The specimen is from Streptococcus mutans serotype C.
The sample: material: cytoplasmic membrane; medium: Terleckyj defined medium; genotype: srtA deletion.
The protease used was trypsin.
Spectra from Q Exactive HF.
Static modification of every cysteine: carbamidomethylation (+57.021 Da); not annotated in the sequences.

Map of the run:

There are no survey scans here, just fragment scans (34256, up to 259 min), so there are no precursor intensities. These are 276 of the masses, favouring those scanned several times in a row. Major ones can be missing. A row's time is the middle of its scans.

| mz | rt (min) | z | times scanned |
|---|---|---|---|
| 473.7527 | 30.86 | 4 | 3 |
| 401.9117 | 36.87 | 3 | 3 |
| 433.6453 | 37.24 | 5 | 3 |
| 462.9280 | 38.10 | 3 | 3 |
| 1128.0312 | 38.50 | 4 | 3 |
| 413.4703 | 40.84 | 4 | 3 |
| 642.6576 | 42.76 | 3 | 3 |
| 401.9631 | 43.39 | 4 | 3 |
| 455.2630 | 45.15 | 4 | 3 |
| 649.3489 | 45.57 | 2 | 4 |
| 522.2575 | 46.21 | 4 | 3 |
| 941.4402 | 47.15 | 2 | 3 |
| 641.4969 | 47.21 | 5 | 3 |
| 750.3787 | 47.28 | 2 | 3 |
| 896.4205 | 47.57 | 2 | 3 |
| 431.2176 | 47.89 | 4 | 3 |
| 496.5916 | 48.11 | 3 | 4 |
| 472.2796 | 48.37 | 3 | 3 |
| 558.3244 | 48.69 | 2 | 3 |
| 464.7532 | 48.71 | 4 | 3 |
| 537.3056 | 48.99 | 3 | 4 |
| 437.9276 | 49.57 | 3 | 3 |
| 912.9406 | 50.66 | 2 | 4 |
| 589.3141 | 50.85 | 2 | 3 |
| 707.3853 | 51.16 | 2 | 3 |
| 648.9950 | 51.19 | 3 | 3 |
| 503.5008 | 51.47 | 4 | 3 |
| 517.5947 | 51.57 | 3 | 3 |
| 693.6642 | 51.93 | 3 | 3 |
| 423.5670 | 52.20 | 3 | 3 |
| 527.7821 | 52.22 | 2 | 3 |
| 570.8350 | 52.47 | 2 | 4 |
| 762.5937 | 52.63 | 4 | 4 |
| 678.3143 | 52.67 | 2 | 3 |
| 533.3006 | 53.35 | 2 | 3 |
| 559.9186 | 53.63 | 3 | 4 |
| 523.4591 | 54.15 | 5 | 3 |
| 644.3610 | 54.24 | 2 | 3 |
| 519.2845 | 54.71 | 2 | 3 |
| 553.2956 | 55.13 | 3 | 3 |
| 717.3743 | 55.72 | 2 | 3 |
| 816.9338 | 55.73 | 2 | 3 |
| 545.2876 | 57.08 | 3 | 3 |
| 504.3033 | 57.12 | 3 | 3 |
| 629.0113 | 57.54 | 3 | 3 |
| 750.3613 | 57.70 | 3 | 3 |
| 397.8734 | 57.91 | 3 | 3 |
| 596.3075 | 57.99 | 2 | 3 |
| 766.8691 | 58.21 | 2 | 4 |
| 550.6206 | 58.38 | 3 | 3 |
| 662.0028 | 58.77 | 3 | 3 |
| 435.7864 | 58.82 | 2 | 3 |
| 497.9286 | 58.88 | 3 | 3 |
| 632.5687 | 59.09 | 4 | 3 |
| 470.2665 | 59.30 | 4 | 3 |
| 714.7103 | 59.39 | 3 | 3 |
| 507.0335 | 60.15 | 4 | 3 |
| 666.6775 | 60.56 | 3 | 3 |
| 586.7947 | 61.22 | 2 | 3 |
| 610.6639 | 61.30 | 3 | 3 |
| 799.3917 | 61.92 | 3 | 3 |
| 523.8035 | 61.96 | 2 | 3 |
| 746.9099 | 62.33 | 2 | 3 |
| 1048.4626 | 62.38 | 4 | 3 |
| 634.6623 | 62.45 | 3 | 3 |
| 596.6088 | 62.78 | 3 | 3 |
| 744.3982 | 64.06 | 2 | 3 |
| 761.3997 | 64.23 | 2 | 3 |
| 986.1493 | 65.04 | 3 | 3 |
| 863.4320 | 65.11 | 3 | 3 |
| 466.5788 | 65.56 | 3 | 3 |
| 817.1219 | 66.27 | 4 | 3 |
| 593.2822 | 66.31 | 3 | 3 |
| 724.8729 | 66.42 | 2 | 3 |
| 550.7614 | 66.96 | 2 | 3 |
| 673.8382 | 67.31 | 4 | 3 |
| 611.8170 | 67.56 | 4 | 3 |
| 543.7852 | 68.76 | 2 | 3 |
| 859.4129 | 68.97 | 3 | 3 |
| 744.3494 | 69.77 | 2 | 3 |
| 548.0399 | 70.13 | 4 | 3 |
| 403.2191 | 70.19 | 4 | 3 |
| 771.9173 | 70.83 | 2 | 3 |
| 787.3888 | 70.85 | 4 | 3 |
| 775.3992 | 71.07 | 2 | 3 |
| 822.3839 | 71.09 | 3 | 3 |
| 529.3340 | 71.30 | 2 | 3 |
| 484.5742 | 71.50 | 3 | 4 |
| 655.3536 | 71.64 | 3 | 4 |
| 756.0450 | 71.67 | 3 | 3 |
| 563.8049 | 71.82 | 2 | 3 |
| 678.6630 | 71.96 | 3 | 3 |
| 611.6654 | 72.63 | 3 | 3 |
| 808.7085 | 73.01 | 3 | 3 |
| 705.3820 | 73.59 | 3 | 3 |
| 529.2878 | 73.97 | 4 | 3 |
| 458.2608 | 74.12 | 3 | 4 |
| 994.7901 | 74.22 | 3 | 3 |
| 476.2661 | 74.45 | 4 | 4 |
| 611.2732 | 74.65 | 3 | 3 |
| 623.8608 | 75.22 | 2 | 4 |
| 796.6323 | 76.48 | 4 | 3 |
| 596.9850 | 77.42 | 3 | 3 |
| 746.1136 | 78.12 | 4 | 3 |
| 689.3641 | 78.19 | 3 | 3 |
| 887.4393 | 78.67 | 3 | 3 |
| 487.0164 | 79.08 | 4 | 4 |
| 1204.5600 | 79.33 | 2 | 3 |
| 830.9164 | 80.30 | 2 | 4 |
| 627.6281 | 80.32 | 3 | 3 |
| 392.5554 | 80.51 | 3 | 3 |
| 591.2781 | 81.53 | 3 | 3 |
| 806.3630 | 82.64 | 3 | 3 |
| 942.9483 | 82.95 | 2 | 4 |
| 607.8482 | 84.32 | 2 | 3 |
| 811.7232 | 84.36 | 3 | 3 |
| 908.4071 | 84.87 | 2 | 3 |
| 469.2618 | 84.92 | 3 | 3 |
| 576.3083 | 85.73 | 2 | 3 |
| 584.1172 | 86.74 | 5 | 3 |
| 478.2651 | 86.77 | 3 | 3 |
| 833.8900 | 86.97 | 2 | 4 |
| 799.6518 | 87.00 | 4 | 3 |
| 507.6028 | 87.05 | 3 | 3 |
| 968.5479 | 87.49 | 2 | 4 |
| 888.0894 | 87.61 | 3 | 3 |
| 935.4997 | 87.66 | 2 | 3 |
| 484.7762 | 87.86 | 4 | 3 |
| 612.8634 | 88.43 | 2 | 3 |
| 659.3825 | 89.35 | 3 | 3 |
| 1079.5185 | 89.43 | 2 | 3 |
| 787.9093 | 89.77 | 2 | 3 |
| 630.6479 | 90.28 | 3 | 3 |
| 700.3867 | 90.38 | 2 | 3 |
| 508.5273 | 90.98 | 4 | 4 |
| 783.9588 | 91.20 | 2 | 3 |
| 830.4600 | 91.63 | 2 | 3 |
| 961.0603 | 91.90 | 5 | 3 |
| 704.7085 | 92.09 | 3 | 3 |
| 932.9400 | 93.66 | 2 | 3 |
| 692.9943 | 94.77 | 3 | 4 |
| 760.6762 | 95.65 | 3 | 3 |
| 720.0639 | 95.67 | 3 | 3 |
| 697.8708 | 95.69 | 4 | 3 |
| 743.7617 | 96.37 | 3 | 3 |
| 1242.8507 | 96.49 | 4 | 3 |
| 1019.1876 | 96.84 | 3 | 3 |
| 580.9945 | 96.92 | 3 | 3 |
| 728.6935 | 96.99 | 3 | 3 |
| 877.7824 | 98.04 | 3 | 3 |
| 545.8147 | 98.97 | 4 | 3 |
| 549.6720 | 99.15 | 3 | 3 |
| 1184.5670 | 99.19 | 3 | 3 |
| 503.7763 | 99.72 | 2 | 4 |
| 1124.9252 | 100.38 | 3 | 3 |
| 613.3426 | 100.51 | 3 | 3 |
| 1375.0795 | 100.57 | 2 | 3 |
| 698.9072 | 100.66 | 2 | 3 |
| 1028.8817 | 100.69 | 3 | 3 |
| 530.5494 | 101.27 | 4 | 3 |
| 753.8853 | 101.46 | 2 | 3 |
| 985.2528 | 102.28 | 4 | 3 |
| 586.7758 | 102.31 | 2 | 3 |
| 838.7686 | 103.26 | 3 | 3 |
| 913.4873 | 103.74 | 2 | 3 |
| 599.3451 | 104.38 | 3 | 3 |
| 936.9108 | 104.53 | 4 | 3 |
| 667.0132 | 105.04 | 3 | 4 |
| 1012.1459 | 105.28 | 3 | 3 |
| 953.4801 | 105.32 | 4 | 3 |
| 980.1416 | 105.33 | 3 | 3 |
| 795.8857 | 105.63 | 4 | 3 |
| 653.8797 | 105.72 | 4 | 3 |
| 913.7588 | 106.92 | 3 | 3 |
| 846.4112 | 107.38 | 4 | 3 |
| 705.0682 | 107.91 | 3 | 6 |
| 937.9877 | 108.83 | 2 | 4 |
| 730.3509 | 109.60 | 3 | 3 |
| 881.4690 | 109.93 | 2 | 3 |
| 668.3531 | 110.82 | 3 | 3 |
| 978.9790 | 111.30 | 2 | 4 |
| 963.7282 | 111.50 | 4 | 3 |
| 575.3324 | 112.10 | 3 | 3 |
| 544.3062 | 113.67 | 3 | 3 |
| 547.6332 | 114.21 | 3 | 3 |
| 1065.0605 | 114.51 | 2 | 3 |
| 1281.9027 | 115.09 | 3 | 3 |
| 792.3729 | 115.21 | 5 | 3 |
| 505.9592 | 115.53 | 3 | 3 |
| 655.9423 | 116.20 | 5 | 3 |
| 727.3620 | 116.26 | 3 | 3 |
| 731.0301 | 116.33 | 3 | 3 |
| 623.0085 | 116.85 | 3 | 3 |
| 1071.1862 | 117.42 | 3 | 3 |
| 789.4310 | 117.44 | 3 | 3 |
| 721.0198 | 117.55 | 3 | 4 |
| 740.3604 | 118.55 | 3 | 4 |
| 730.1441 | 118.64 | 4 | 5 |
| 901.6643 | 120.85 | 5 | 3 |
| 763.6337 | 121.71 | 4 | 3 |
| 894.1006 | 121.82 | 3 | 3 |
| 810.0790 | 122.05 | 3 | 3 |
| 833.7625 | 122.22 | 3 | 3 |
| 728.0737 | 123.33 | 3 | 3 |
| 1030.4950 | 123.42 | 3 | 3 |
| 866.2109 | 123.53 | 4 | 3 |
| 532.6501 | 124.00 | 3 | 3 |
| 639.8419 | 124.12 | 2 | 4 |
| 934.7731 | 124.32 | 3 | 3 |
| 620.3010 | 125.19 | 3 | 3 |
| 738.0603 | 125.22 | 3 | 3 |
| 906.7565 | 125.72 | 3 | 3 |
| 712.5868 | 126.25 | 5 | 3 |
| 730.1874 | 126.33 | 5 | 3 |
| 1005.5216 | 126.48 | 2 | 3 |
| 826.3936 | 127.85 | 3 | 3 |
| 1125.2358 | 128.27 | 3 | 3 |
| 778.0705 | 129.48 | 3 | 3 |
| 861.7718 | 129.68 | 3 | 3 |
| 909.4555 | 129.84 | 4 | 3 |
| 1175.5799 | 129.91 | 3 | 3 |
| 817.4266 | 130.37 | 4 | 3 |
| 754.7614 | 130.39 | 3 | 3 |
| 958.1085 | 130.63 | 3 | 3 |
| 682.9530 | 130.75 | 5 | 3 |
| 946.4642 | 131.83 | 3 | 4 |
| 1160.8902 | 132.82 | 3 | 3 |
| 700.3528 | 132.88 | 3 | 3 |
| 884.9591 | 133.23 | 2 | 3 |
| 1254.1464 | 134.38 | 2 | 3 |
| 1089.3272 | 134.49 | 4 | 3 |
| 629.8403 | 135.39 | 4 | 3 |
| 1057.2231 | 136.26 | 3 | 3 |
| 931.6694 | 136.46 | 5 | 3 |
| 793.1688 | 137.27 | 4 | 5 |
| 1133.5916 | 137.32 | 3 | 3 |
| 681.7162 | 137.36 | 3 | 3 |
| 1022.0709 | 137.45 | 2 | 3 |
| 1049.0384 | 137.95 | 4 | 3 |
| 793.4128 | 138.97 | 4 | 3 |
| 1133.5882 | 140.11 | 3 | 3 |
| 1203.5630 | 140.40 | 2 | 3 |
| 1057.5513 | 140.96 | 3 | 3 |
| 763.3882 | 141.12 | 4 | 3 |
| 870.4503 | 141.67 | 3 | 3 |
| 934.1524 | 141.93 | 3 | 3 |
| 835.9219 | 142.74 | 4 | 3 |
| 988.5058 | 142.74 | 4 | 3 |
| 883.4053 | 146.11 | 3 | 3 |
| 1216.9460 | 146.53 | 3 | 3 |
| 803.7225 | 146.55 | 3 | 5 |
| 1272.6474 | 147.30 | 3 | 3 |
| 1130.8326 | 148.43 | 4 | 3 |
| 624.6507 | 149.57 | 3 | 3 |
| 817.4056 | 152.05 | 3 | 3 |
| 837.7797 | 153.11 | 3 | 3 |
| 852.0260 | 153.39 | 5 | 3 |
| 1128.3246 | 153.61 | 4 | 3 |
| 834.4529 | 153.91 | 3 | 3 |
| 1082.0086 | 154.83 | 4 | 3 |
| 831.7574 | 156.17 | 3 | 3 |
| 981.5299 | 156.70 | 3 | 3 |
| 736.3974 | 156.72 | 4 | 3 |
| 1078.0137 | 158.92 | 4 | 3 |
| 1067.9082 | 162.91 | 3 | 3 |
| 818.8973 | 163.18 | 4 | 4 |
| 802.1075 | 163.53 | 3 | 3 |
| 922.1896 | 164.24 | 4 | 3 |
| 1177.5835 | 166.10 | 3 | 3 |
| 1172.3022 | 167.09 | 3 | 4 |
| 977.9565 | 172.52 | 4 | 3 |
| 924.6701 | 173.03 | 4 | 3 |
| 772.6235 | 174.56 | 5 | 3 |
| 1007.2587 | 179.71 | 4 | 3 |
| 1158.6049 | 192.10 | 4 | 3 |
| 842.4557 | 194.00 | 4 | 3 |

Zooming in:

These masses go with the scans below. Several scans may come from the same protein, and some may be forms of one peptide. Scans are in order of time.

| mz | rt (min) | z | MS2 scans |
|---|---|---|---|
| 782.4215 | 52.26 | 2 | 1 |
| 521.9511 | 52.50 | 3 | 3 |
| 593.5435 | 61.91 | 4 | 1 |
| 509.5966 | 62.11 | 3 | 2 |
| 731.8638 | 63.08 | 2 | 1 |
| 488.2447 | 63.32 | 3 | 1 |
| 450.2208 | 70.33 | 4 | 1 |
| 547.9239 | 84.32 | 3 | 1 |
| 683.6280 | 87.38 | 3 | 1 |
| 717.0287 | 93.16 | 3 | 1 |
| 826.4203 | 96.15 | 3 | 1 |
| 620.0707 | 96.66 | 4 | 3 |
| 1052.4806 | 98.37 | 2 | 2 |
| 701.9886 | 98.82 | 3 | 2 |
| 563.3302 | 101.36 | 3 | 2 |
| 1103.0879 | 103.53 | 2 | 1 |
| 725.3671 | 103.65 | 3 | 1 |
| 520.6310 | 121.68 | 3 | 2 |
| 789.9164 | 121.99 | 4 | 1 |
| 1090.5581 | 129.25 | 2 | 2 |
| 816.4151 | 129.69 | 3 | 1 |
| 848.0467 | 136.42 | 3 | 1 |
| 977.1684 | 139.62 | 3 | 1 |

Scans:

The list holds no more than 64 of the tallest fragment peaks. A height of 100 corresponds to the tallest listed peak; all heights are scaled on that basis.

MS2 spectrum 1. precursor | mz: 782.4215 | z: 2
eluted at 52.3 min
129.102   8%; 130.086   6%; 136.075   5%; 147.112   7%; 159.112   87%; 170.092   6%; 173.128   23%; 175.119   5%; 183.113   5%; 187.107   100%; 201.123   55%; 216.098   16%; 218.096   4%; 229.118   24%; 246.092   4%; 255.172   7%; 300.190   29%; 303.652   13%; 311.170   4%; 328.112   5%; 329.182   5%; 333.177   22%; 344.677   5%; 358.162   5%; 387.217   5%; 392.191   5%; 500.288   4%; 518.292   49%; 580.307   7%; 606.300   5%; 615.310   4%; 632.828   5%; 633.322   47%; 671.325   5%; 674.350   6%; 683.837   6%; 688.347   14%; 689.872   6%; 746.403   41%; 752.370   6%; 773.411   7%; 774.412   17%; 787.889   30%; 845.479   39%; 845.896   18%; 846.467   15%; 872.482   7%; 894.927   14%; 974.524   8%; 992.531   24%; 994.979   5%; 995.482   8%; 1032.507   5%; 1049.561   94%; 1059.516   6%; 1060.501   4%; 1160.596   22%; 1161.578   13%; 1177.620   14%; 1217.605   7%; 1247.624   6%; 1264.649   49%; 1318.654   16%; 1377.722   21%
Proposed sequence: SVLSQGFVLDGKGEK
Confidence: 99%
Protein: Isoleucine--tRNA ligase (ileS, Q8DVD3)
Peak identities: 129.10 (y(1)-H2O+), 130.09 (y(1)-NH3+), 147.11 (y(1)+), 159.11 (a(2)+), 173.13 (int LS-CO), 183.11 (int LS-H2O), 187.11 (b(2)+), 201.12 (int LS), 216.10 (int SQ), 229.12 (int LD), 300.19 (b(3)+), 311.17 (int LSQ-H2O), 329.18 (int LSQ), 333.18 (y(3)+), 500.29 (y(5)-H2O+), 518.29 (y(5)+), 580.31 (y(11)-H2O++), 615.31 (y(6)-H2O+), 632.83 (y(12)++), 633.32 (y(6)+), 746.40 (y(7)+), 773.41 (p-H2O++), 845.48 (y(8)+), 974.52 (y(9)-H2O+), 992.53 (y(9)+), 1049.56 (y(10)+), 1160.60 (y(11)-NH3+), 1177.62 (y(11)+), 1247.62 (y(12)-NH3+), 1264.65 (y(12)+), 1377.72 (y(13)+)

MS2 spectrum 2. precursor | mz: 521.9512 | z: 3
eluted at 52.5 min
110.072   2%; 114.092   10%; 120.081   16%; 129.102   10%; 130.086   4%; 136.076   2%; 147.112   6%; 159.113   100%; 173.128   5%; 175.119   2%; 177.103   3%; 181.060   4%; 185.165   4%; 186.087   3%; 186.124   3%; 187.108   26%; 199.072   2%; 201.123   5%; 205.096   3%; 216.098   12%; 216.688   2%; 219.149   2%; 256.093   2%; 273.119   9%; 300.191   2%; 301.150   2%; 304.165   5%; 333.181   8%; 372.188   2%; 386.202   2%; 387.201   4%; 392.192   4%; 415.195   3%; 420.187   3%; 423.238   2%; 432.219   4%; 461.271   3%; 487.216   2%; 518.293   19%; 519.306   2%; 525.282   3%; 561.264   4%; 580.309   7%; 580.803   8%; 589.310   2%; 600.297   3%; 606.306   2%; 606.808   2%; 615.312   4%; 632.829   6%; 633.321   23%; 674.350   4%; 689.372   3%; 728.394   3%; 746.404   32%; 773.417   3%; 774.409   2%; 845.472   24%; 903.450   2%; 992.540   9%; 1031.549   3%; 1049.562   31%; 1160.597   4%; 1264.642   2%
The same neutral mass as scan 1, at another charge and at about the same time. The peaks in common include scan 1's y(5)+, y(6)+, y(7)+, y(8)+, y(9)+, y(10)+, y(12)+ and y(12)++.
Proposed sequence: SVLSQGFVLDGKGEK
Confidence: 99%
Protein: Isoleucine--tRNA ligase (ileS, Q8DVD3)
Peak identities: 120.08 (imm(F)), 129.10 (y(1)-H2O+), 130.09 (y(1)-NH3+), 147.11 (y(1)+), 159.11 (a(2)+), 173.13 (int LS-CO), 177.10 (int GF-CO), 186.09 (int QG), 186.12 (int GK), 187.11 (b(2)+), 201.12 (int LS), 205.10 (int GF), 216.10 (int SQ), 273.12 (int SQG), 300.19 (b(3)+), 301.15 (int DGK), 304.17 (int GFV), 372.19 (int GKGE), 386.20 (int LSQG), 420.19 (int SQGF), 423.24 (y(8)++), 461.27 (y(4)+), 518.29 (y(5)+), 525.28 (y(10)++), 580.31 (y(11)-H2O++), 580.80 (y(11)-NH3++), 589.31 (y(11)++), 615.31 (y(6)-H2O+), 632.83 (y(12)++), 633.32 (y(6)+), 689.37 (y(13)++), 728.39 (y(7)-H2O+), 746.40 (y(7)+), 845.47 (y(8)+), 992.54 (y(9)+), 1031.55 (y(10)-H2O+), 1049.56 (y(10)+), 1160.60 (y(11)-NH3+), 1264.64 (y(12)+)

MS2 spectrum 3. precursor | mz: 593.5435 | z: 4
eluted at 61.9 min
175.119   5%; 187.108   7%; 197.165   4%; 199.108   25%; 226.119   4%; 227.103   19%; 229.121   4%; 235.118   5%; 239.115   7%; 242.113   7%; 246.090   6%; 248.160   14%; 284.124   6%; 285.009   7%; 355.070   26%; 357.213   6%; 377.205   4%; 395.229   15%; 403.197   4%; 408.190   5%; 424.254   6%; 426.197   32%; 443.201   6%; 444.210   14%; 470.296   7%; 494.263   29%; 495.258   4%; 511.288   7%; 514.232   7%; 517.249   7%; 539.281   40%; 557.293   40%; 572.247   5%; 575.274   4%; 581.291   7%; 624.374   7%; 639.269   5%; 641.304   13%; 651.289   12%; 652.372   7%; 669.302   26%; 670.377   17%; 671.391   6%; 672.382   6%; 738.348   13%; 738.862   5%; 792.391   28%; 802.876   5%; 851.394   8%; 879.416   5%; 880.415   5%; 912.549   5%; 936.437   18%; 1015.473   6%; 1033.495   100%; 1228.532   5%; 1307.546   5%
Proposed sequence: EAKDLLPEGFTHPGSPNGEFTK
Confidence: 99%
Protein: Isoleucine--tRNA ligase (ileS, Q8DVD3)
Peak identities: 199.11 (int PE-CO), 227.10 (int PE), 235.12 (int HP), 239.12 (int TH), 242.11 (int PGS), 248.16 (y(2)+), 284.12 (int PEG), 357.21 (int KDL), 395.23 (y(3)+), 426.20 (b(4)-H2O+), 443.20 (int GFTH), 444.21 (b(4)+), 470.30 (int KDLL), 517.25 (y(10)++), 539.28 (b(5)-H2O+), 557.29 (b(5)+), 581.29 (y(5)+), 652.37 (b(6)-H2O+), 669.30 (int PEGFTH), 670.38 (b(6)+), 738.35 (y(14)++), 792.39 (y(7)+), 802.88 (y(15)++), 851.39 (y(16)++), 879.42 (y(8)+), 936.44 (y(9)+), 1015.47 (y(10)-H2O+), 1033.50 (y(10)+)

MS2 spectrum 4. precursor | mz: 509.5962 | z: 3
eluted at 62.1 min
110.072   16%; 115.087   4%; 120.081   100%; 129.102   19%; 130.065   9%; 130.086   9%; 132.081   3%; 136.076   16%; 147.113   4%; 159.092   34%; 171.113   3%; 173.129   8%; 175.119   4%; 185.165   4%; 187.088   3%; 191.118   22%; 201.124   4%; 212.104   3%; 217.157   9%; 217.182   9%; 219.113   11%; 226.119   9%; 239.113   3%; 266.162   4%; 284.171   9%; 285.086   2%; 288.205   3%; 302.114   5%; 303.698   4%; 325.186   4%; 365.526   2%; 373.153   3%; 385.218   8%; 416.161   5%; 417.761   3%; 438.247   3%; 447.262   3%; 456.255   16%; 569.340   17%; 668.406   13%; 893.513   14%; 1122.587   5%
Proposed sequence: FAWDNPQVLATHK
Confidence: 99%
Protein: Isoleucine--tRNA ligase (ileS, Q8DVD3)
Peak identities: 110.07 (imm(H)), 120.08 (imm(F)), 129.10 (y(1)-H2O+), 130.09 (y(1)-NH3+), 147.11 (y(1)+), 159.09 (imm(W)), 191.12 (a(2)+), 212.10 (int NP), 219.11 (b(2)+), 226.12 (int PQ), 239.11 (int TH), 266.16 (y(2)-H2O+), 284.17 (y(2)+), 302.11 (int WD), 325.19 (int PQV), 385.22 (y(3)+), 438.25 (y(4)-H2O+), 447.26 (y(8)++), 456.26 (y(4)+), 569.34 (y(5)+), 668.41 (y(6)+), 893.51 (y(8)+), 1122.59 (y(10)+)

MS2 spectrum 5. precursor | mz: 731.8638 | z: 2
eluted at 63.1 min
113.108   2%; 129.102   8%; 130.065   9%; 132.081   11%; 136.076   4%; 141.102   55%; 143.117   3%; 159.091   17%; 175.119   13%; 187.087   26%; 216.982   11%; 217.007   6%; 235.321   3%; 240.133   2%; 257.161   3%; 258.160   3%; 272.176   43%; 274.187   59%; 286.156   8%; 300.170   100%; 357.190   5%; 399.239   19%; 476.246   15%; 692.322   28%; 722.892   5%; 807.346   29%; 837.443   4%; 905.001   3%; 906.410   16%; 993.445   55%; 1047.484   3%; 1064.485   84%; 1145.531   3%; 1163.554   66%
Proposed sequence: LWVASVDTDSDVR
Confidence: 99%
Protein: Isoleucine--tRNA ligase (ileS, Q8DVD3)
Peak identities: 159.09 (imm(W)), 175.12 (y(1)+), 257.16 (y(2)-NH3+), 258.16 (int WV-CO), 272.18 (a(2)+), 274.19 (y(2)+), 286.16 (int WV), 300.17 (b(2)+), 357.19 (int WVA), 399.24 (b(3)+), 476.25 (y(4)+), 692.32 (y(6)+), 807.35 (y(7)+), 906.41 (y(8)+), 993.45 (y(9)+), 1064.49 (y(10)+), 1163.55 (y(11)+)

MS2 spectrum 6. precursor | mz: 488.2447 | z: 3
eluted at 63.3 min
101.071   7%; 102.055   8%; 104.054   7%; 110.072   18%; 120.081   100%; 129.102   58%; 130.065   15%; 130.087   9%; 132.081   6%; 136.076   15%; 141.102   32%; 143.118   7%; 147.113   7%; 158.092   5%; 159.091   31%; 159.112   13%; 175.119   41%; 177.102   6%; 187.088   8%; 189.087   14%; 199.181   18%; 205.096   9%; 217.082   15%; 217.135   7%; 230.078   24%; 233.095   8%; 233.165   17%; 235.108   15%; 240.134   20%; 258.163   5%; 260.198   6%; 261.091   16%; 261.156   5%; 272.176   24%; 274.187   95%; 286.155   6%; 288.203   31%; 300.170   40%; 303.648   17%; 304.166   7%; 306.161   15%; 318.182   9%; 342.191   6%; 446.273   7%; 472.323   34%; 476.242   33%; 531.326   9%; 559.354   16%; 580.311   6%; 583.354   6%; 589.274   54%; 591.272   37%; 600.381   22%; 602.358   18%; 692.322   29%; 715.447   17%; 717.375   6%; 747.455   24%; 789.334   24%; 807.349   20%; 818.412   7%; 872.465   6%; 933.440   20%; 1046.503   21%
Same neutral mass as scan 5, at another charge and at about the same time. Recurring here: that scan's b(2)+, y(1)+, y(2)+, y(4)+, y(6)+ and y(7)+.
Proposed sequence: LWVASVDTDSDVR
Confidence: 99%
Protein: Isoleucine--tRNA ligase (ileS, Q8DVD3)
Peak identities: 158.09 (y(1)-NH3+), 159.09 (imm(W)), 175.12 (y(1)+), 272.18 (a(2)+), 274.19 (y(2)+), 300.17 (b(2)+), 476.24 (y(4)+), 591.27 (y(5)+), 692.32 (y(6)+), 789.33 (y(7)-H2O+), 807.35 (y(7)+)
Likely interfering peptide: VGFLLDTKGPEMR [z=3] - 304.17 (b(3)+), 306.16 (y(2)+), 589.27 (y(5)+), 717.38 (y(6)+), 933.44 (y(8)+)

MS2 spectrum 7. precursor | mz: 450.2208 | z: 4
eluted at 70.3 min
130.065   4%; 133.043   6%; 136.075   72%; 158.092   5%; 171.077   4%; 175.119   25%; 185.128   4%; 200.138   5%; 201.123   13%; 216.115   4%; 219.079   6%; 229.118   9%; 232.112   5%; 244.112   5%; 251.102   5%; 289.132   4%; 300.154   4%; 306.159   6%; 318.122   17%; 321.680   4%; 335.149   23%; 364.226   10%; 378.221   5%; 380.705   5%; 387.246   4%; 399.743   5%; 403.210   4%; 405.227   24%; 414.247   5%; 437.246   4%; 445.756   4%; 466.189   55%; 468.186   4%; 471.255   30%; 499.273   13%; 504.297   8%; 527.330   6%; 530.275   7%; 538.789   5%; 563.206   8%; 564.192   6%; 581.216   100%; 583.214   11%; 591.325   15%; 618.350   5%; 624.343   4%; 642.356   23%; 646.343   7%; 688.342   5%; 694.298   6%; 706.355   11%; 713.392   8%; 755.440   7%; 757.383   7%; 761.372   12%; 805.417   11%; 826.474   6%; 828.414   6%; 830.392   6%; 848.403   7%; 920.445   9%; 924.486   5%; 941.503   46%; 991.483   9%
Proposed sequence: RKEIDLADYLDMCR
Confidence: 99%
Protein: Isoleucine--tRNA ligase (ileS, Q8DVD3)
Peak identities: 133.04 (imm(C(cam))), 136.08 (imm(Y)), 158.09 (y(1)-NH3+), 175.12 (y(1)+), 185.13 (int LA), 201.12 (int ID-CO), 229.12 (int ID), 300.15 (int DLA), 318.12 (y(2)-NH3+), 321.68 (b(5)++), 335.15 (y(2)+), 378.22 (b(6)++), 405.23 (b(7)-NH3++), 414.25 (b(3)+), 466.19 (y(3)+), 471.26 (b(8)++), 527.33 (b(4)+), 563.21 (y(4)-H2O+), 564.19 (y(4)-NH3+), 581.22 (y(4)+), 624.34 (b(5)-H2O+), 642.36 (b(5)+), 694.30 (y(5)+), 755.44 (b(6)+), 826.47 (b(7)+), 941.50 (b(8)+)

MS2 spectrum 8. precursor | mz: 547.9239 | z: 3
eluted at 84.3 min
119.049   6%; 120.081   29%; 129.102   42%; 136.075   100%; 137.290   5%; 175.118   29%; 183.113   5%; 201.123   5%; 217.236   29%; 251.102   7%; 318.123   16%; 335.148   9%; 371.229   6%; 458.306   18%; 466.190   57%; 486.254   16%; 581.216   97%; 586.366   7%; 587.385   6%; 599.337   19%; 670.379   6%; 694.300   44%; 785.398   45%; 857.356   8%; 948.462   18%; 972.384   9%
Against scan 7, the neutral mass is about 156.10 Da lighter. Shared peaks include scan 7's y(1)+, y(2)+, y(3)+, y(4)+ and y(5)+. Moved by the same mass: scan 7's b(4)+ to 371.23 (b(3)+ here), b(5)+ to 486.25 (b(4)+ here), b(6)+ to 599.34 (b(5)+ here), b(7)+ to 670.38 (b(6)+ here), b(8)+ to 785.40 (b(7)+ here).
Proposed sequence: KEIDLADYLDMCR
Confidence: 99%
Protein: Isoleucine--tRNA ligase (ileS, Q8DVD3)
Peak identities: 136.08 (imm(Y)), 175.12 (y(1)+), 318.12 (y(2)-NH3+), 335.15 (y(2)+), 371.23 (b(3)+), 466.19 (y(3)+), 486.25 (b(4)+), 581.22 (y(4)+), 599.34 (b(5)+), 670.38 (b(6)+), 694.30 (y(5)+), 785.40 (b(7)+), 857.36 (y(6)+), 948.46 (b(8)+), 972.38 (y(7)+)

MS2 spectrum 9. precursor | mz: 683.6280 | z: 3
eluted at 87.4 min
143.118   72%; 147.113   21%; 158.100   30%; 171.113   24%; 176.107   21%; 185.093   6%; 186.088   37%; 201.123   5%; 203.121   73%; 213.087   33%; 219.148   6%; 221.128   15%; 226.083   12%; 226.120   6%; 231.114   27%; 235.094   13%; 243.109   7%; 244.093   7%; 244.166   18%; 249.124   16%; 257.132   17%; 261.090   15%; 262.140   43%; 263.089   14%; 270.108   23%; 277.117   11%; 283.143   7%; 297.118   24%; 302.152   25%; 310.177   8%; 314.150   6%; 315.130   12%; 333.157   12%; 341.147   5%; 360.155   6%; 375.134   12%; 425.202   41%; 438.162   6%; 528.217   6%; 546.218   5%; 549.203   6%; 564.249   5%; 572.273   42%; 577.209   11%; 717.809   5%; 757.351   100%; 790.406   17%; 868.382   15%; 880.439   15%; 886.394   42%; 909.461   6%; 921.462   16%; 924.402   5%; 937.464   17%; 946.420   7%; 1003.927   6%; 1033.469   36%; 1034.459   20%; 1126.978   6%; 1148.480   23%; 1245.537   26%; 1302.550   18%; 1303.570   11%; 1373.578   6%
Proposed sequence: GIMMENAGPDFEGQFYDK
Confidence: 99%
Protein: Isoleucine--tRNA ligase (ileS, Q8DVD3)
Peak identities: 143.12 (a(2)+), 147.11 (y(1)+), 171.11 (b(2)+), 185.09 (int PD-CO), 186.09 (int NA), 213.09 (int PD), 226.08 (int EN-H2O), 226.12 (int AGP), 235.09 (int MM-CO), 243.11 (int NAG), 244.09 (int EN), 249.12 (int FE-CO), 261.09 (int ME), 262.14 (y(2)+), 263.09 (int MM), 270.11 (int GPD), 277.12 (int FE), 297.12 (int ENA-H2O), 302.15 (b(3)+), 315.13 (int ENA), 333.16 (int GQF), 341.15 (int AGPD), 360.16 (int PDF), 375.13 (int MEN), 425.20 (y(3)+), 546.22 (int PDFEG), 572.27 (y(4)+), 757.35 (y(6)+), 868.38 (y(7)-H2O+), 886.39 (y(7)+), 1033.47 (y(8)+), 1148.48 (y(9)+), 1245.54 (y(10)+), 1302.55 (y(11)+), 1373.58 (y(12)+)

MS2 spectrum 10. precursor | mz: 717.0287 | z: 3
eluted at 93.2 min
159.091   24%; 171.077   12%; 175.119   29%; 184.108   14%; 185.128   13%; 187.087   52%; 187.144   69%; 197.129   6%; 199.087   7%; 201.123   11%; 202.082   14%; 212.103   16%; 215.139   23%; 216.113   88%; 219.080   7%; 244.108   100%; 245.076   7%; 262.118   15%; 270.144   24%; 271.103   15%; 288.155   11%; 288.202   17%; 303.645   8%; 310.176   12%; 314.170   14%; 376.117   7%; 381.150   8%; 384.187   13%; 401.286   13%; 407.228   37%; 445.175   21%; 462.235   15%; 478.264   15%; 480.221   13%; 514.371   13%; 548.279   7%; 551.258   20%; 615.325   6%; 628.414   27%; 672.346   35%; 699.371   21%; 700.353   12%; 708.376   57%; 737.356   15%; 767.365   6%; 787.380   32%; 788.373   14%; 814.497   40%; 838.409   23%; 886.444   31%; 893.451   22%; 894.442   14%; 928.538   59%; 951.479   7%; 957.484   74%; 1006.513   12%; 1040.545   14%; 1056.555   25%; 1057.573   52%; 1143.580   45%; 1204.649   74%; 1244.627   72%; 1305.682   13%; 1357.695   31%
Proposed sequence: GWFNSSLITSVAVN(deam)GHAPYK
Confidence: 99%
Protein: Isoleucine--tRNA ligase (ileS, Q8DVD3)
Peak identities: 159.09 (imm(W)), 216.11 (a(2)+), 244.11 (b(2)+), 270.14 (int SSL-H2O), 288.16 (int SSL), 310.18 (y(2)+), 381.15 (int N(deam)GHA), 407.23 (y(3)+), 478.26 (y(4)+), 615.33 (y(5)+), 672.35 (y(6)+), 787.38 (y(7)+), 886.44 (y(8)+), 957.48 (y(9)+), 1006.51 (b(9)+), 1056.56 (y(10)+), 1143.58 (y(11)+), 1244.63 (y(12)+), 1357.70 (y(13)+)

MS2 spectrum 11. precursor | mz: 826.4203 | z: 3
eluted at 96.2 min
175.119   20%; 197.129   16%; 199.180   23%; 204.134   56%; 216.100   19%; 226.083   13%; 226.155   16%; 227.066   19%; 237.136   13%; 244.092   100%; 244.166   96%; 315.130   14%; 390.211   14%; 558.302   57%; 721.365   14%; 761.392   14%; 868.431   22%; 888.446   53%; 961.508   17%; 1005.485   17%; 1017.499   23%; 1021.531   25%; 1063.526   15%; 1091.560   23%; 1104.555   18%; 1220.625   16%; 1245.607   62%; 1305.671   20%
Proposed sequence: FRQDILDEIDKVHFYPAWGK
Confidence: 90%
Protein: Isoleucine--tRNA ligase (ileS, Q8DVD3)
Peak identities: 204.13 (y(2)+), 244.09 (int QD), 390.21 (y(3)+), 558.30 (y(5)+), 721.37 (y(6)+), 868.43 (y(7)+), 888.45 (b(7)+), 1005.49 (y(8)+), 1017.50 (b(8)+), 1104.56 (y(9)+), 1245.61 (b(10)+)

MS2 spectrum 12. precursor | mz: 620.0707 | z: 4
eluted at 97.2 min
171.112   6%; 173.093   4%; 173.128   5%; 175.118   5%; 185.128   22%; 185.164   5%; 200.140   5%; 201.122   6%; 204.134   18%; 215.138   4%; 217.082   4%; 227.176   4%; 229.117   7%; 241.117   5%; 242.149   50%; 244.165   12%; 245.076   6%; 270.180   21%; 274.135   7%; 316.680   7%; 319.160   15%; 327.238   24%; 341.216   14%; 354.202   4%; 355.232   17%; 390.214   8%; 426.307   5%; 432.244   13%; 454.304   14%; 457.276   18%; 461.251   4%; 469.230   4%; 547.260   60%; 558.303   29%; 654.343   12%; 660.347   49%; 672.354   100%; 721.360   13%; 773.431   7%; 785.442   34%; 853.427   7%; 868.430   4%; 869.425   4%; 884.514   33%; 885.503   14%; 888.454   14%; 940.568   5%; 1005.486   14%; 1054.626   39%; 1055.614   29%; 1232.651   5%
Same neutral mass as scan 11, at another charge. Recurring here: that scan's b(7)+, y(2)+, y(3)+, y(5)+, y(6)+, y(7)+ and y(8)+.
Proposed sequence: FRQDILDEIDKVHFYPAWGK
Confidence: 99%
Protein: Isoleucine--tRNA ligase (ileS, Q8DVD3)
Peak identities: 204.13 (y(2)+), 274.14 (b(4)++), 390.21 (y(3)+), 432.24 (b(3)+), 461.25 (y(4)+), 547.26 (b(4)+), 558.30 (y(5)+), 660.35 (b(5)+), 721.36 (y(6)+), 773.43 (b(6)+), 868.43 (y(7)+), 888.45 (b(7)+), 1005.49 (y(8)+), 1232.65 (y(10)+)

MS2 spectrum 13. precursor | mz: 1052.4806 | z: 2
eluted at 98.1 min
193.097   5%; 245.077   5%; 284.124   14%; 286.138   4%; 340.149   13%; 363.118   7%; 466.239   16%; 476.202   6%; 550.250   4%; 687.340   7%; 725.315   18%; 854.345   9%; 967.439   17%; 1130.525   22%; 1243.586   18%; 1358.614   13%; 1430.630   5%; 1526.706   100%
Proposed sequence: EDLGYPADLYLEGSDQYR
Confidence: 90%
Protein: Isoleucine--tRNA ligase (ileS, Q8DVD3)
Peak identities: 245.08 (b(2)+), 284.12 (int PAD), 286.14 (int DLG), 340.15 (b(3)-H2O+), 466.24 (y(3)+), 725.32 (y(6)+), 854.35 (y(7)+), 967.44 (y(8)+), 1243.59 (y(10)+), 1358.61 (y(11)+), 1526.71 (y(13)+)

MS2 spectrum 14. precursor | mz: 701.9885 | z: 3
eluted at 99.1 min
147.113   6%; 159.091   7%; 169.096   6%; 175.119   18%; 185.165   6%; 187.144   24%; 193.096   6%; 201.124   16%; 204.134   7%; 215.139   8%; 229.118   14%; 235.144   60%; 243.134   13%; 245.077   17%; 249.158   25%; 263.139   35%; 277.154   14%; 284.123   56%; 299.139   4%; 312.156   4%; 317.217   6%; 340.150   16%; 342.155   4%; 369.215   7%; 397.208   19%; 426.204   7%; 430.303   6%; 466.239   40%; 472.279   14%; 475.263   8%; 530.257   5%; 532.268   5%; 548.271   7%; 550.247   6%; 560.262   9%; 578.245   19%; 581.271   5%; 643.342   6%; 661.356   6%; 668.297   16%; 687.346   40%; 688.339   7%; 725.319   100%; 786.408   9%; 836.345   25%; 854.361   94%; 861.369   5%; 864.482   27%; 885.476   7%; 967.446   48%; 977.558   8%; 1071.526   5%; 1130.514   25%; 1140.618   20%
The same neutral mass as scan 13, at another charge. Recurring here: scan 13's b(2)+, y(3)+, y(6)+, y(7)+ and y(8)+.
Proposed sequence: EDLGYPADLYLEGSDQYR
Confidence: 99%
Protein: Isoleucine--tRNA ligase (ileS, Q8DVD3)
Peak identities: 169.10 (int PA), 175.12 (y(1)+), 201.12 (int DL-CO), 215.14 (int LE-CO), 229.12 (int DL), 243.13 (int LE), 245.08 (b(2)+), 249.16 (int LY-CO), 277.15 (int LY), 284.12 (int PAD), 340.15 (b(3)-H2O+), 397.21 (int PADL), 466.24 (y(3)+), 550.25 (a(5)+), 578.25 (b(5)+), 581.27 (y(4)+), 668.30 (y(5)+), 725.32 (y(6)+), 836.35 (y(7)-H2O+), 854.36 (y(7)+), 861.37 (b(8)+), 967.45 (y(8)+), 1130.51 (y(9)+)
Likely interfering peptide: VYYISAEFLIGK [z=2] - 147.11 (y(1)+), 204.13 (y(2)+), 263.14 (b(2)+), 317.22 (y(3)+), 426.20 (b(3)+), 430.30 (y(4)+), 864.48 (y(8)+)

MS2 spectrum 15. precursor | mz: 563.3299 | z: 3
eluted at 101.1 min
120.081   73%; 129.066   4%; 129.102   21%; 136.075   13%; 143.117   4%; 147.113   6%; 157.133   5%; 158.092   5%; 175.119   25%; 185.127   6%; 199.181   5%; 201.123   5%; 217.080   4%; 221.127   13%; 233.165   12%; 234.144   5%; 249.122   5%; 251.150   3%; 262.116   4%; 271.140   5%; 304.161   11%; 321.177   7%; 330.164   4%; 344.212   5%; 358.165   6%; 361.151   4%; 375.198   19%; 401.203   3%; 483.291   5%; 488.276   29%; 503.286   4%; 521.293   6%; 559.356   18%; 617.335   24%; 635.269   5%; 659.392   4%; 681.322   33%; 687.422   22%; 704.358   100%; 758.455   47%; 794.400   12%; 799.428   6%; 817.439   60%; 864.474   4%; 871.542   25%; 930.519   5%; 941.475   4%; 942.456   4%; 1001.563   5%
Proposed sequence: KFLVAQALLSELAER
Confidence: 99%
Protein: Isoleucine--tRNA ligase (ileS, Q8DVD3)
Peak identities: 120.08 (imm(F)), 157.13 (int AL-CO), 158.09 (y(1)-NH3+), 175.12 (y(1)+), 185.13 (int AL), 201.12 (int LS), 217.08 (int SE), 271.14 (int AQA), 304.16 (y(2)+), 330.16 (int LSE), 344.21 (b(6)++), 375.20 (y(3)+), 401.20 (int SELA), 488.28 (y(4)+), 559.36 (b(5)+), 687.42 (b(6)+), 704.36 (y(6)+), 758.46 (b(7)+), 799.43 (y(7)-H2O+), 817.44 (y(7)+), 871.54 (b(8)+), 930.52 (y(8)+), 1001.56 (y(9)+)

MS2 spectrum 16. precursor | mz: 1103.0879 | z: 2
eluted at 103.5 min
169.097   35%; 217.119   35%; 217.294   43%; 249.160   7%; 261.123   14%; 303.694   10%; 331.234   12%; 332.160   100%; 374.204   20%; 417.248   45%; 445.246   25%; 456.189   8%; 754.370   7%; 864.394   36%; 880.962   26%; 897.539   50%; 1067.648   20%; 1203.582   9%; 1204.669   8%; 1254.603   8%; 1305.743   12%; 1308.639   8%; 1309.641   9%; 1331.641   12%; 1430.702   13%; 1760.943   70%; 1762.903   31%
Proposed sequence: APYIPGWDTHGLPIEQVLAK
Confidence: 90%
Protein: Isoleucine--tRNA ligase (ileS, Q8DVD3)
Peak identities: 169.10 (b(2)+), 261.12 (int PY), 331.23 (y(3)+), 332.16 (b(3)+), 374.20 (int PYI), 417.25 (a(4)+), 445.25 (b(4)+), 456.19 (int PGWD), 880.96 (y(16)++), 897.54 (y(8)+), 1067.65 (y(10)+), 1305.74 (y(12)+), 1308.64 (b(12)+), 1309.64 (b(12)+ 13C), 1760.94 (y(16)+)

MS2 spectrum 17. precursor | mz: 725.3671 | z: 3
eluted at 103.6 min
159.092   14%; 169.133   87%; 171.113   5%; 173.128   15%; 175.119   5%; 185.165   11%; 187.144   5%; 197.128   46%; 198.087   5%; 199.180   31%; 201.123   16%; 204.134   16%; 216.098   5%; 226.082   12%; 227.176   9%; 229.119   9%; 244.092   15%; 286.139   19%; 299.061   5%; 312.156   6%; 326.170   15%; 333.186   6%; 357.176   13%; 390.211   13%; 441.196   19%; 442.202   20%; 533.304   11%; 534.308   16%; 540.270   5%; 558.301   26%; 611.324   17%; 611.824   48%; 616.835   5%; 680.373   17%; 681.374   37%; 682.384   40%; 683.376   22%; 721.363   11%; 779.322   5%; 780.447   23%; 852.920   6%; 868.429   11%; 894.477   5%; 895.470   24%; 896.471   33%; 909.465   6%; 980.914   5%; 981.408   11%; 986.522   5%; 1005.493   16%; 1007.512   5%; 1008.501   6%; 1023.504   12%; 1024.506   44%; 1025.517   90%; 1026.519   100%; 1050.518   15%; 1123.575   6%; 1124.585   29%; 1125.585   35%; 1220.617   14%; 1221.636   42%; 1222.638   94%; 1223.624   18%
Compared with scan 11, this peptide measures about 303.16 Da lighter. Recurring here: scan 11's y(2)+, y(3)+, y(5)+, y(6)+, y(7)+ and y(8)+.
Proposed sequence: QDILDEIDKVHFYPAWGK
Confidence: 90%
Protein: Isoleucine--tRNA ligase (ileS, Q8DVD3)
Peak identities: 159.09 (imm(W)), 204.13 (y(2)+), 216.10 (a(2)+), 226.08 (b(2)-H2O+), 244.09 (b(2)+), 357.18 (b(3)+), 390.21 (y(3)+), 558.30 (y(5)+), 616.84 (y(10)++), 721.36 (y(6)+), 852.92 (y(14)++), 868.43 (y(7)+), 909.47 (y(15)++), 1005.49 (y(8)+), 1023.50 (y(17)++)

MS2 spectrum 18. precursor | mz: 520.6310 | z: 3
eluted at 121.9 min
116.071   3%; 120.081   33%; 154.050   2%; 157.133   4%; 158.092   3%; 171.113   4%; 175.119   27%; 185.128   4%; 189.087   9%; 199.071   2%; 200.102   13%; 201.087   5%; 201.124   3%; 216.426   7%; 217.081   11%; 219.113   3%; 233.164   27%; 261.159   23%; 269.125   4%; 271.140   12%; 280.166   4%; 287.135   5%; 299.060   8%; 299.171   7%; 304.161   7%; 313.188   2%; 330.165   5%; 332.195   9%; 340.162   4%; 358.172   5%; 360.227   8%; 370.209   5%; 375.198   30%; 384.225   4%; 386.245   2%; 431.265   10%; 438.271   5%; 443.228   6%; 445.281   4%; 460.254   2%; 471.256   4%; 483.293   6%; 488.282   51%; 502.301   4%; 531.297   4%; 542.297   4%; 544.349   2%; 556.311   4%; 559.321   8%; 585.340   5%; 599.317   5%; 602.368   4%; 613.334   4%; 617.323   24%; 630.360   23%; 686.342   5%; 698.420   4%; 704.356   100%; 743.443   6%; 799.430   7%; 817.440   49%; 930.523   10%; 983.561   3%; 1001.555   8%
Relative to scan 15, the neutral mass is about 128.10 Da lighter. The peaks in common include scan 15's y(1)+, y(2)+, y(3)+, y(4)+, y(6)+, y(7)+, y(8)+ and y(9)+. Shifted by that mass: that scan's b(5)+ to 431.27 (b(4)+ here), b(6)+ to 559.32 (b(5)+ here), b(7)+ to 630.36 (b(6)+ here), b(8)+ to 743.44 (b(7)+ here).
Proposed sequence: FLVAQALLSELAER
Confidence: 99%
Protein: Isoleucine--tRNA ligase (ileS, Q8DVD3)
Peak identities: 120.08 (imm(F)), 157.13 (int AL-CO), 158.09 (y(1)-NH3+), 171.11 (int VA), 175.12 (y(1)+), 185.13 (int AL), 189.09 (int SE-CO), 199.07 (int SE-H2O), 200.10 (int AQ), 201.09 (int AE), 201.12 (int LS), 217.08 (int SE), 233.16 (a(2)+), 261.16 (b(2)+), 271.14 (int AQA), 287.14 (y(2)-NH3+), 299.17 (int VAQ), 304.16 (y(2)+), 313.19 (int QAL), 330.17 (int LSE), 358.17 (y(3)-NH3+), 360.23 (b(3)+), 370.21 (int VAQA), 375.20 (y(3)+), 384.23 (int AQAL), 431.27 (b(4)+), 471.26 (y(4)-NH3+), 488.28 (y(4)+), 542.30 (b(5)-NH3+), 556.31 (y(10)-H2O++), 559.32 (b(5)+), 599.32 (y(5)-H2O+), 602.37 (a(6)+), 613.33 (b(6)-NH3+), 617.32 (y(5)+), 630.36 (b(6)+), 686.34 (y(6)-H2O+), 704.36 (y(6)+), 743.44 (b(7)+), 799.43 (y(7)-H2O+), 817.44 (y(7)+), 930.52 (y(8)+), 1001.56 (y(9)+)

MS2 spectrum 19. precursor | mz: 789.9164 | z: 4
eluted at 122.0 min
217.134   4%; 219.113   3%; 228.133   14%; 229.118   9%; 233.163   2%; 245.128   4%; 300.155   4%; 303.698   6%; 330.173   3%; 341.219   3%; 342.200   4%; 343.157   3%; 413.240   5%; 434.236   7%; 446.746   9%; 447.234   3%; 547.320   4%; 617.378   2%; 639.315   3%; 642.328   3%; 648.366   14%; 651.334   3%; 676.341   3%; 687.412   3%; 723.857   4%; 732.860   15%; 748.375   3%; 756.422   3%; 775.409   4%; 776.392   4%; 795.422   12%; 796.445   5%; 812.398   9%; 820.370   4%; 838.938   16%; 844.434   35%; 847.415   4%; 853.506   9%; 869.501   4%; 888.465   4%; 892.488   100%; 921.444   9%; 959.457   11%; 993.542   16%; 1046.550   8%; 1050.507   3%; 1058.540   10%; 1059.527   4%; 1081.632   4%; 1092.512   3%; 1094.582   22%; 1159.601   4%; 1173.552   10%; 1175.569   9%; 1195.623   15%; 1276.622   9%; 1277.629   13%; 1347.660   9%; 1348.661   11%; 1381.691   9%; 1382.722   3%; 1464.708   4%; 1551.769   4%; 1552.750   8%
Proposed sequence: VKDGKDILDTDTYIVVWTTTPFTITASR
Confidence: 99%
Protein: Isoleucine--tRNA ligase (ileS, Q8DVD3)
Peak identities: 229.12 (int DI), 245.13 (y(2)-NH3+), 300.16 (int TTP), 342.20 (int DIL), 434.24 (y(4)+), 446.75 (y(8)++), 547.32 (y(5)+), 642.33 (b(12)-H2O++), 648.37 (y(6)+), 651.33 (b(12)++), 723.86 (b(13)-H2O++), 732.86 (b(13)++), 756.42 (b(7)+), 795.42 (y(7)+), 838.94 (b(15)++), 869.50 (b(8)+), 888.47 (b(16)++), 892.49 (y(8)+), 993.54 (y(9)+), 1094.58 (y(10)+), 1195.62 (y(11)+), 1381.69 (y(12)+), 1464.71 (b(13)+)

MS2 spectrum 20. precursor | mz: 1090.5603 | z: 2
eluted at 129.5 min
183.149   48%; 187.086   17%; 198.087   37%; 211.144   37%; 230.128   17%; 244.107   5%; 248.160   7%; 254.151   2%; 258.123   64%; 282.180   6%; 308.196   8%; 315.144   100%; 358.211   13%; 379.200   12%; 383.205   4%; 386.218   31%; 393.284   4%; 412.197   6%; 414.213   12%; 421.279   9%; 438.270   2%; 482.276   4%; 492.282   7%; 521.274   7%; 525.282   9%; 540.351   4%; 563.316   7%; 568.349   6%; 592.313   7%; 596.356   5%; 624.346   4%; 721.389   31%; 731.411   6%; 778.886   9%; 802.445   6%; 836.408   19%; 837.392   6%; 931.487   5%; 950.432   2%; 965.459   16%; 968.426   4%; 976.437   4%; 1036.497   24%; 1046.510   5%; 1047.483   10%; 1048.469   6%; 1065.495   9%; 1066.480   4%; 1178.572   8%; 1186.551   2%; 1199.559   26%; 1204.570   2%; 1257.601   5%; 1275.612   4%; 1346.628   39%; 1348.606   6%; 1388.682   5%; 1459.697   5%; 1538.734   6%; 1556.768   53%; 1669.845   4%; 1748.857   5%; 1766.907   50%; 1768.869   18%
Proposed sequence: AWGVPLPIFYAEDGTAIMTK
Confidence: 99%
Protein: Isoleucine--tRNA ligase (ileS, Q8DVD3)
Peak identities: 183.15 (int PL-CO), 211.14 (int PL), 230.13 (a(2)+), 244.11 (int WG), 248.16 (y(2)+), 254.15 (int GVP), 258.12 (b(2)+), 308.20 (int PLP), 315.14 (b(3)+), 358.21 (int PIF), 379.20 (y(3)+), 386.22 (a(4)+), 414.21 (b(4)+), 421.28 (int PLPI), 492.28 (y(4)+), 521.27 (int PIFY), 563.32 (y(5)+), 568.35 (int PLPIF), 592.31 (int PIFYA), 596.36 (a(6)+), 624.35 (b(6)+), 721.39 (y(7)+), 731.41 (int PLPIFY), 778.89 (y(14)++), 965.46 (y(9)+), 1036.50 (y(10)+), 1199.56 (y(11)+), 1346.63 (y(12)+), 1556.77 (y(14)+), 1669.85 (y(15)+), 1766.91 (y(16)+)

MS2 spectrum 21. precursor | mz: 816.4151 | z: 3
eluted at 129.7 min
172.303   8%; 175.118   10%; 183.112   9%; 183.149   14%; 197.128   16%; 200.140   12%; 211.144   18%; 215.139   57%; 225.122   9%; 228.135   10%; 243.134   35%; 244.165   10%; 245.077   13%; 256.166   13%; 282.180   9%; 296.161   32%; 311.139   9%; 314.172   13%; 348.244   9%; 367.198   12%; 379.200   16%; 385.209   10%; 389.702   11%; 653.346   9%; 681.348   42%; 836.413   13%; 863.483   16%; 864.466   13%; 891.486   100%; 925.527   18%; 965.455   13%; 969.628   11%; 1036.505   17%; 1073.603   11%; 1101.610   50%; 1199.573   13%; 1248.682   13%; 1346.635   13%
Against scan 20, the neutral mass is about 267.12 Da heavier. Recurring here: that scan's y(3)+, y(9)+, y(10)+, y(11)+ and y(12)+.
Proposed sequence: (pyro)-QRAWGVPLPIFYAEDGTAIMTK
Confidence: 90%
Protein: Isoleucine--tRNA ligase (ileS, Q8DVD3)
Peak identities: 183.15 (int PL-CO), 197.13 (int VP), 211.14 (int PL), 245.08 (int ED), 311.14 (int FY), 379.20 (y(3)+), 389.70 (b(7)++), 681.35 (b(6)+), 836.41 (y(8)+), 863.48 (a(8)+), 891.49 (b(8)+), 965.46 (y(9)+), 1036.51 (y(10)+), 1101.61 (b(10)+), 1199.57 (y(11)+), 1248.68 (b(11)+), 1346.64 (y(12)+)

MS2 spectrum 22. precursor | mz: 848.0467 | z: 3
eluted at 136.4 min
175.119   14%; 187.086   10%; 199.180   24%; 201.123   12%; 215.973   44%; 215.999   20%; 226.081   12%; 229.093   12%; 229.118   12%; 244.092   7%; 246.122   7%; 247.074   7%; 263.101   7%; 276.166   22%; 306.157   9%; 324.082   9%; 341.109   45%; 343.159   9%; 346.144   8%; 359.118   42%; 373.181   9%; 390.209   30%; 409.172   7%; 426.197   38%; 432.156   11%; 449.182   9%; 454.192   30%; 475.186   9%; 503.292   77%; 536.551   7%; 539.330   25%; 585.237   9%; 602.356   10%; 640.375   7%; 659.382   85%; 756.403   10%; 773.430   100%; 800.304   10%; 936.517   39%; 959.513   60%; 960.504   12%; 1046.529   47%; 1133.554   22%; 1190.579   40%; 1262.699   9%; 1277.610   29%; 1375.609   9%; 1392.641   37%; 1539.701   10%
Proposed sequence: ENDIMDVWFDSGSSWNGVLNTR
Confidence: 99%
Protein: Isoleucine--tRNA ligase (ileS, Q8DVD3)
Peak identities: 175.12 (y(1)+), 201.12 (int DI-CO), 226.08 (b(2)-H2O+), 229.12 (int DI), 244.09 (b(2)+), 247.07 (int MD), 263.10 (int FD), 276.17 (y(2)+), 341.11 (b(3)-H2O+), 343.16 (int NDI), 346.14 (int MDV), 359.12 (b(3)+), 373.18 (y(3)-NH3+), 390.21 (y(3)+), 449.18 (int WFD), 454.19 (b(4)-H2O+), 475.19 (int DIMD), 503.29 (y(4)+), 585.24 (b(5)-H2O+), 602.36 (y(5)+), 659.38 (y(6)+), 756.40 (y(7)-NH3+), 773.43 (y(7)+), 800.30 (b(7)-NH3+), 959.51 (y(8)+), 1046.53 (y(9)+), 1133.55 (y(10)+), 1190.58 (y(11)+), 1277.61 (y(12)+), 1375.61 (y(13)-NH3+), 1392.64 (y(13)+), 1539.70 (y(14)+)

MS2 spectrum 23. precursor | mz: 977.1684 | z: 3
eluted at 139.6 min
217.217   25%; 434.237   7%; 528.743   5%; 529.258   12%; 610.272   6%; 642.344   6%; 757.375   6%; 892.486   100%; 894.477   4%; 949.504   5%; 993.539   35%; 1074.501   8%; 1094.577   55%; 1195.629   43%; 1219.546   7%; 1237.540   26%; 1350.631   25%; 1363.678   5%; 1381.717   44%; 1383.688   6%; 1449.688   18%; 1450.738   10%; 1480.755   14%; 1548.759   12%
Compared with scan 19, this peptide measures about 227.15 Da lighter. The peaks in common include that scan's y(4)+, y(8)+, y(9)+, y(10)+, y(11)+ and y(12)+. Moved by the same mass: that scan's b(7)+ to 529.26 (b(5)+ here), b(8)+ to 642.34 (b(6)+ here), b(13)+ to 1237.54 (b(11)+ here).
Proposed sequence: DGKDILDTDTYIVVWTTTPFTITASR
Confidence: 99%
Protein: Isoleucine--tRNA ligase (ileS, Q8DVD3)
Peak identities: 434.24 (y(4)+), 528.74 (b(10)-H2O++), 529.26 (b(5)+), 610.27 (b(11)-H2O++), 642.34 (b(6)+), 757.38 (b(7)+), 892.49 (y(8)+), 993.54 (y(9)+), 1074.50 (b(10)+), 1094.58 (y(10)+), 1195.63 (y(11)+), 1219.55 (b(11)-H2O+), 1237.54 (b(11)+), 1350.63 (b(12)+), 1363.68 (y(12)-H2O+), 1381.72 (y(12)+), 1449.69 (b(13)+), 1480.76 (y(13)+), 1548.76 (b(14)+)

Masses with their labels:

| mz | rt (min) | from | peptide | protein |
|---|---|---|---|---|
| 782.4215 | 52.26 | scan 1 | SVLSQGFVLDGKGEK | ileS |
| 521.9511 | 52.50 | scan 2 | SVLSQGFVLDGKGEK | ileS |
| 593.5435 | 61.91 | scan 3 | EAKDLLPEGFTHPGSPNGEFTK | ileS |
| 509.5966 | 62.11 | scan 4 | FAWDNPQVLATHK | ileS |
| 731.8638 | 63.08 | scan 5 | LWVASVDTDSDVR | ileS |
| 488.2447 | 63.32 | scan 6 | LWVASVDTDSDVR | ileS |
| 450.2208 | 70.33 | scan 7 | RKEIDLADYLDMCR | ileS |
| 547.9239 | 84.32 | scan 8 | KEIDLADYLDMCR | ileS |
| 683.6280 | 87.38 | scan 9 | GIMMENAGPDFEGQFYDK | ileS |
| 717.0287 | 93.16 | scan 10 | GWFNSSLITSVAVN(deam)GHAPYK | ileS |
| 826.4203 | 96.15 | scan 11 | FRQDILDEIDKVHFYPAWGK | ileS |
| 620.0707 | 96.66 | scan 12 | FRQDILDEIDKVHFYPAWGK | ileS |
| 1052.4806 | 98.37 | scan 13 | EDLGYPADLYLEGSDQYR | ileS |
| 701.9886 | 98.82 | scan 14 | EDLGYPADLYLEGSDQYR | ileS |
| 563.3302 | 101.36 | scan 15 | KFLVAQALLSELAER | ileS |
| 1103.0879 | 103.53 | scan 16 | APYIPGWDTHGLPIEQVLAK | ileS |
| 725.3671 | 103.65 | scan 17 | QDILDEIDKVHFYPAWGK | ileS |
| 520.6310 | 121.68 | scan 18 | FLVAQALLSELAER | ileS |
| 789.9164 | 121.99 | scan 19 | VKDGKDILDTDTYIVVWTTTPFTITASR | ileS |
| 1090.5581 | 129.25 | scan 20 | AWGVPLPIFYAEDGTAIMTK | ileS |
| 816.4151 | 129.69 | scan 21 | (pyro)-QRAWGVPLPIFYAEDGTAIMTK | ileS |
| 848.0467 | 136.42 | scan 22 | ENDIMDVWFDSGSSWNGVLNTR | ileS |
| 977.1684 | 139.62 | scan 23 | DGKDILDTDTYIVVWTTTPFTITASR | ileS |

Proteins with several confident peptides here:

- Scans 1, 2, 3, 4, 5, 6, 7, 8, 9, 10, 11, 12, 13, 14, 15, 16, 17, 18, 19, 20, 21, 22 and 23: 19 peptides of Isoleucine--tRNA ligase (ileS, Q8DVD3). These scans cover residues 88-107, 112-125, 214-241, 262-289, 354-371, 419-438, 456-477, 499-595 and 620-632 of its 930 residues.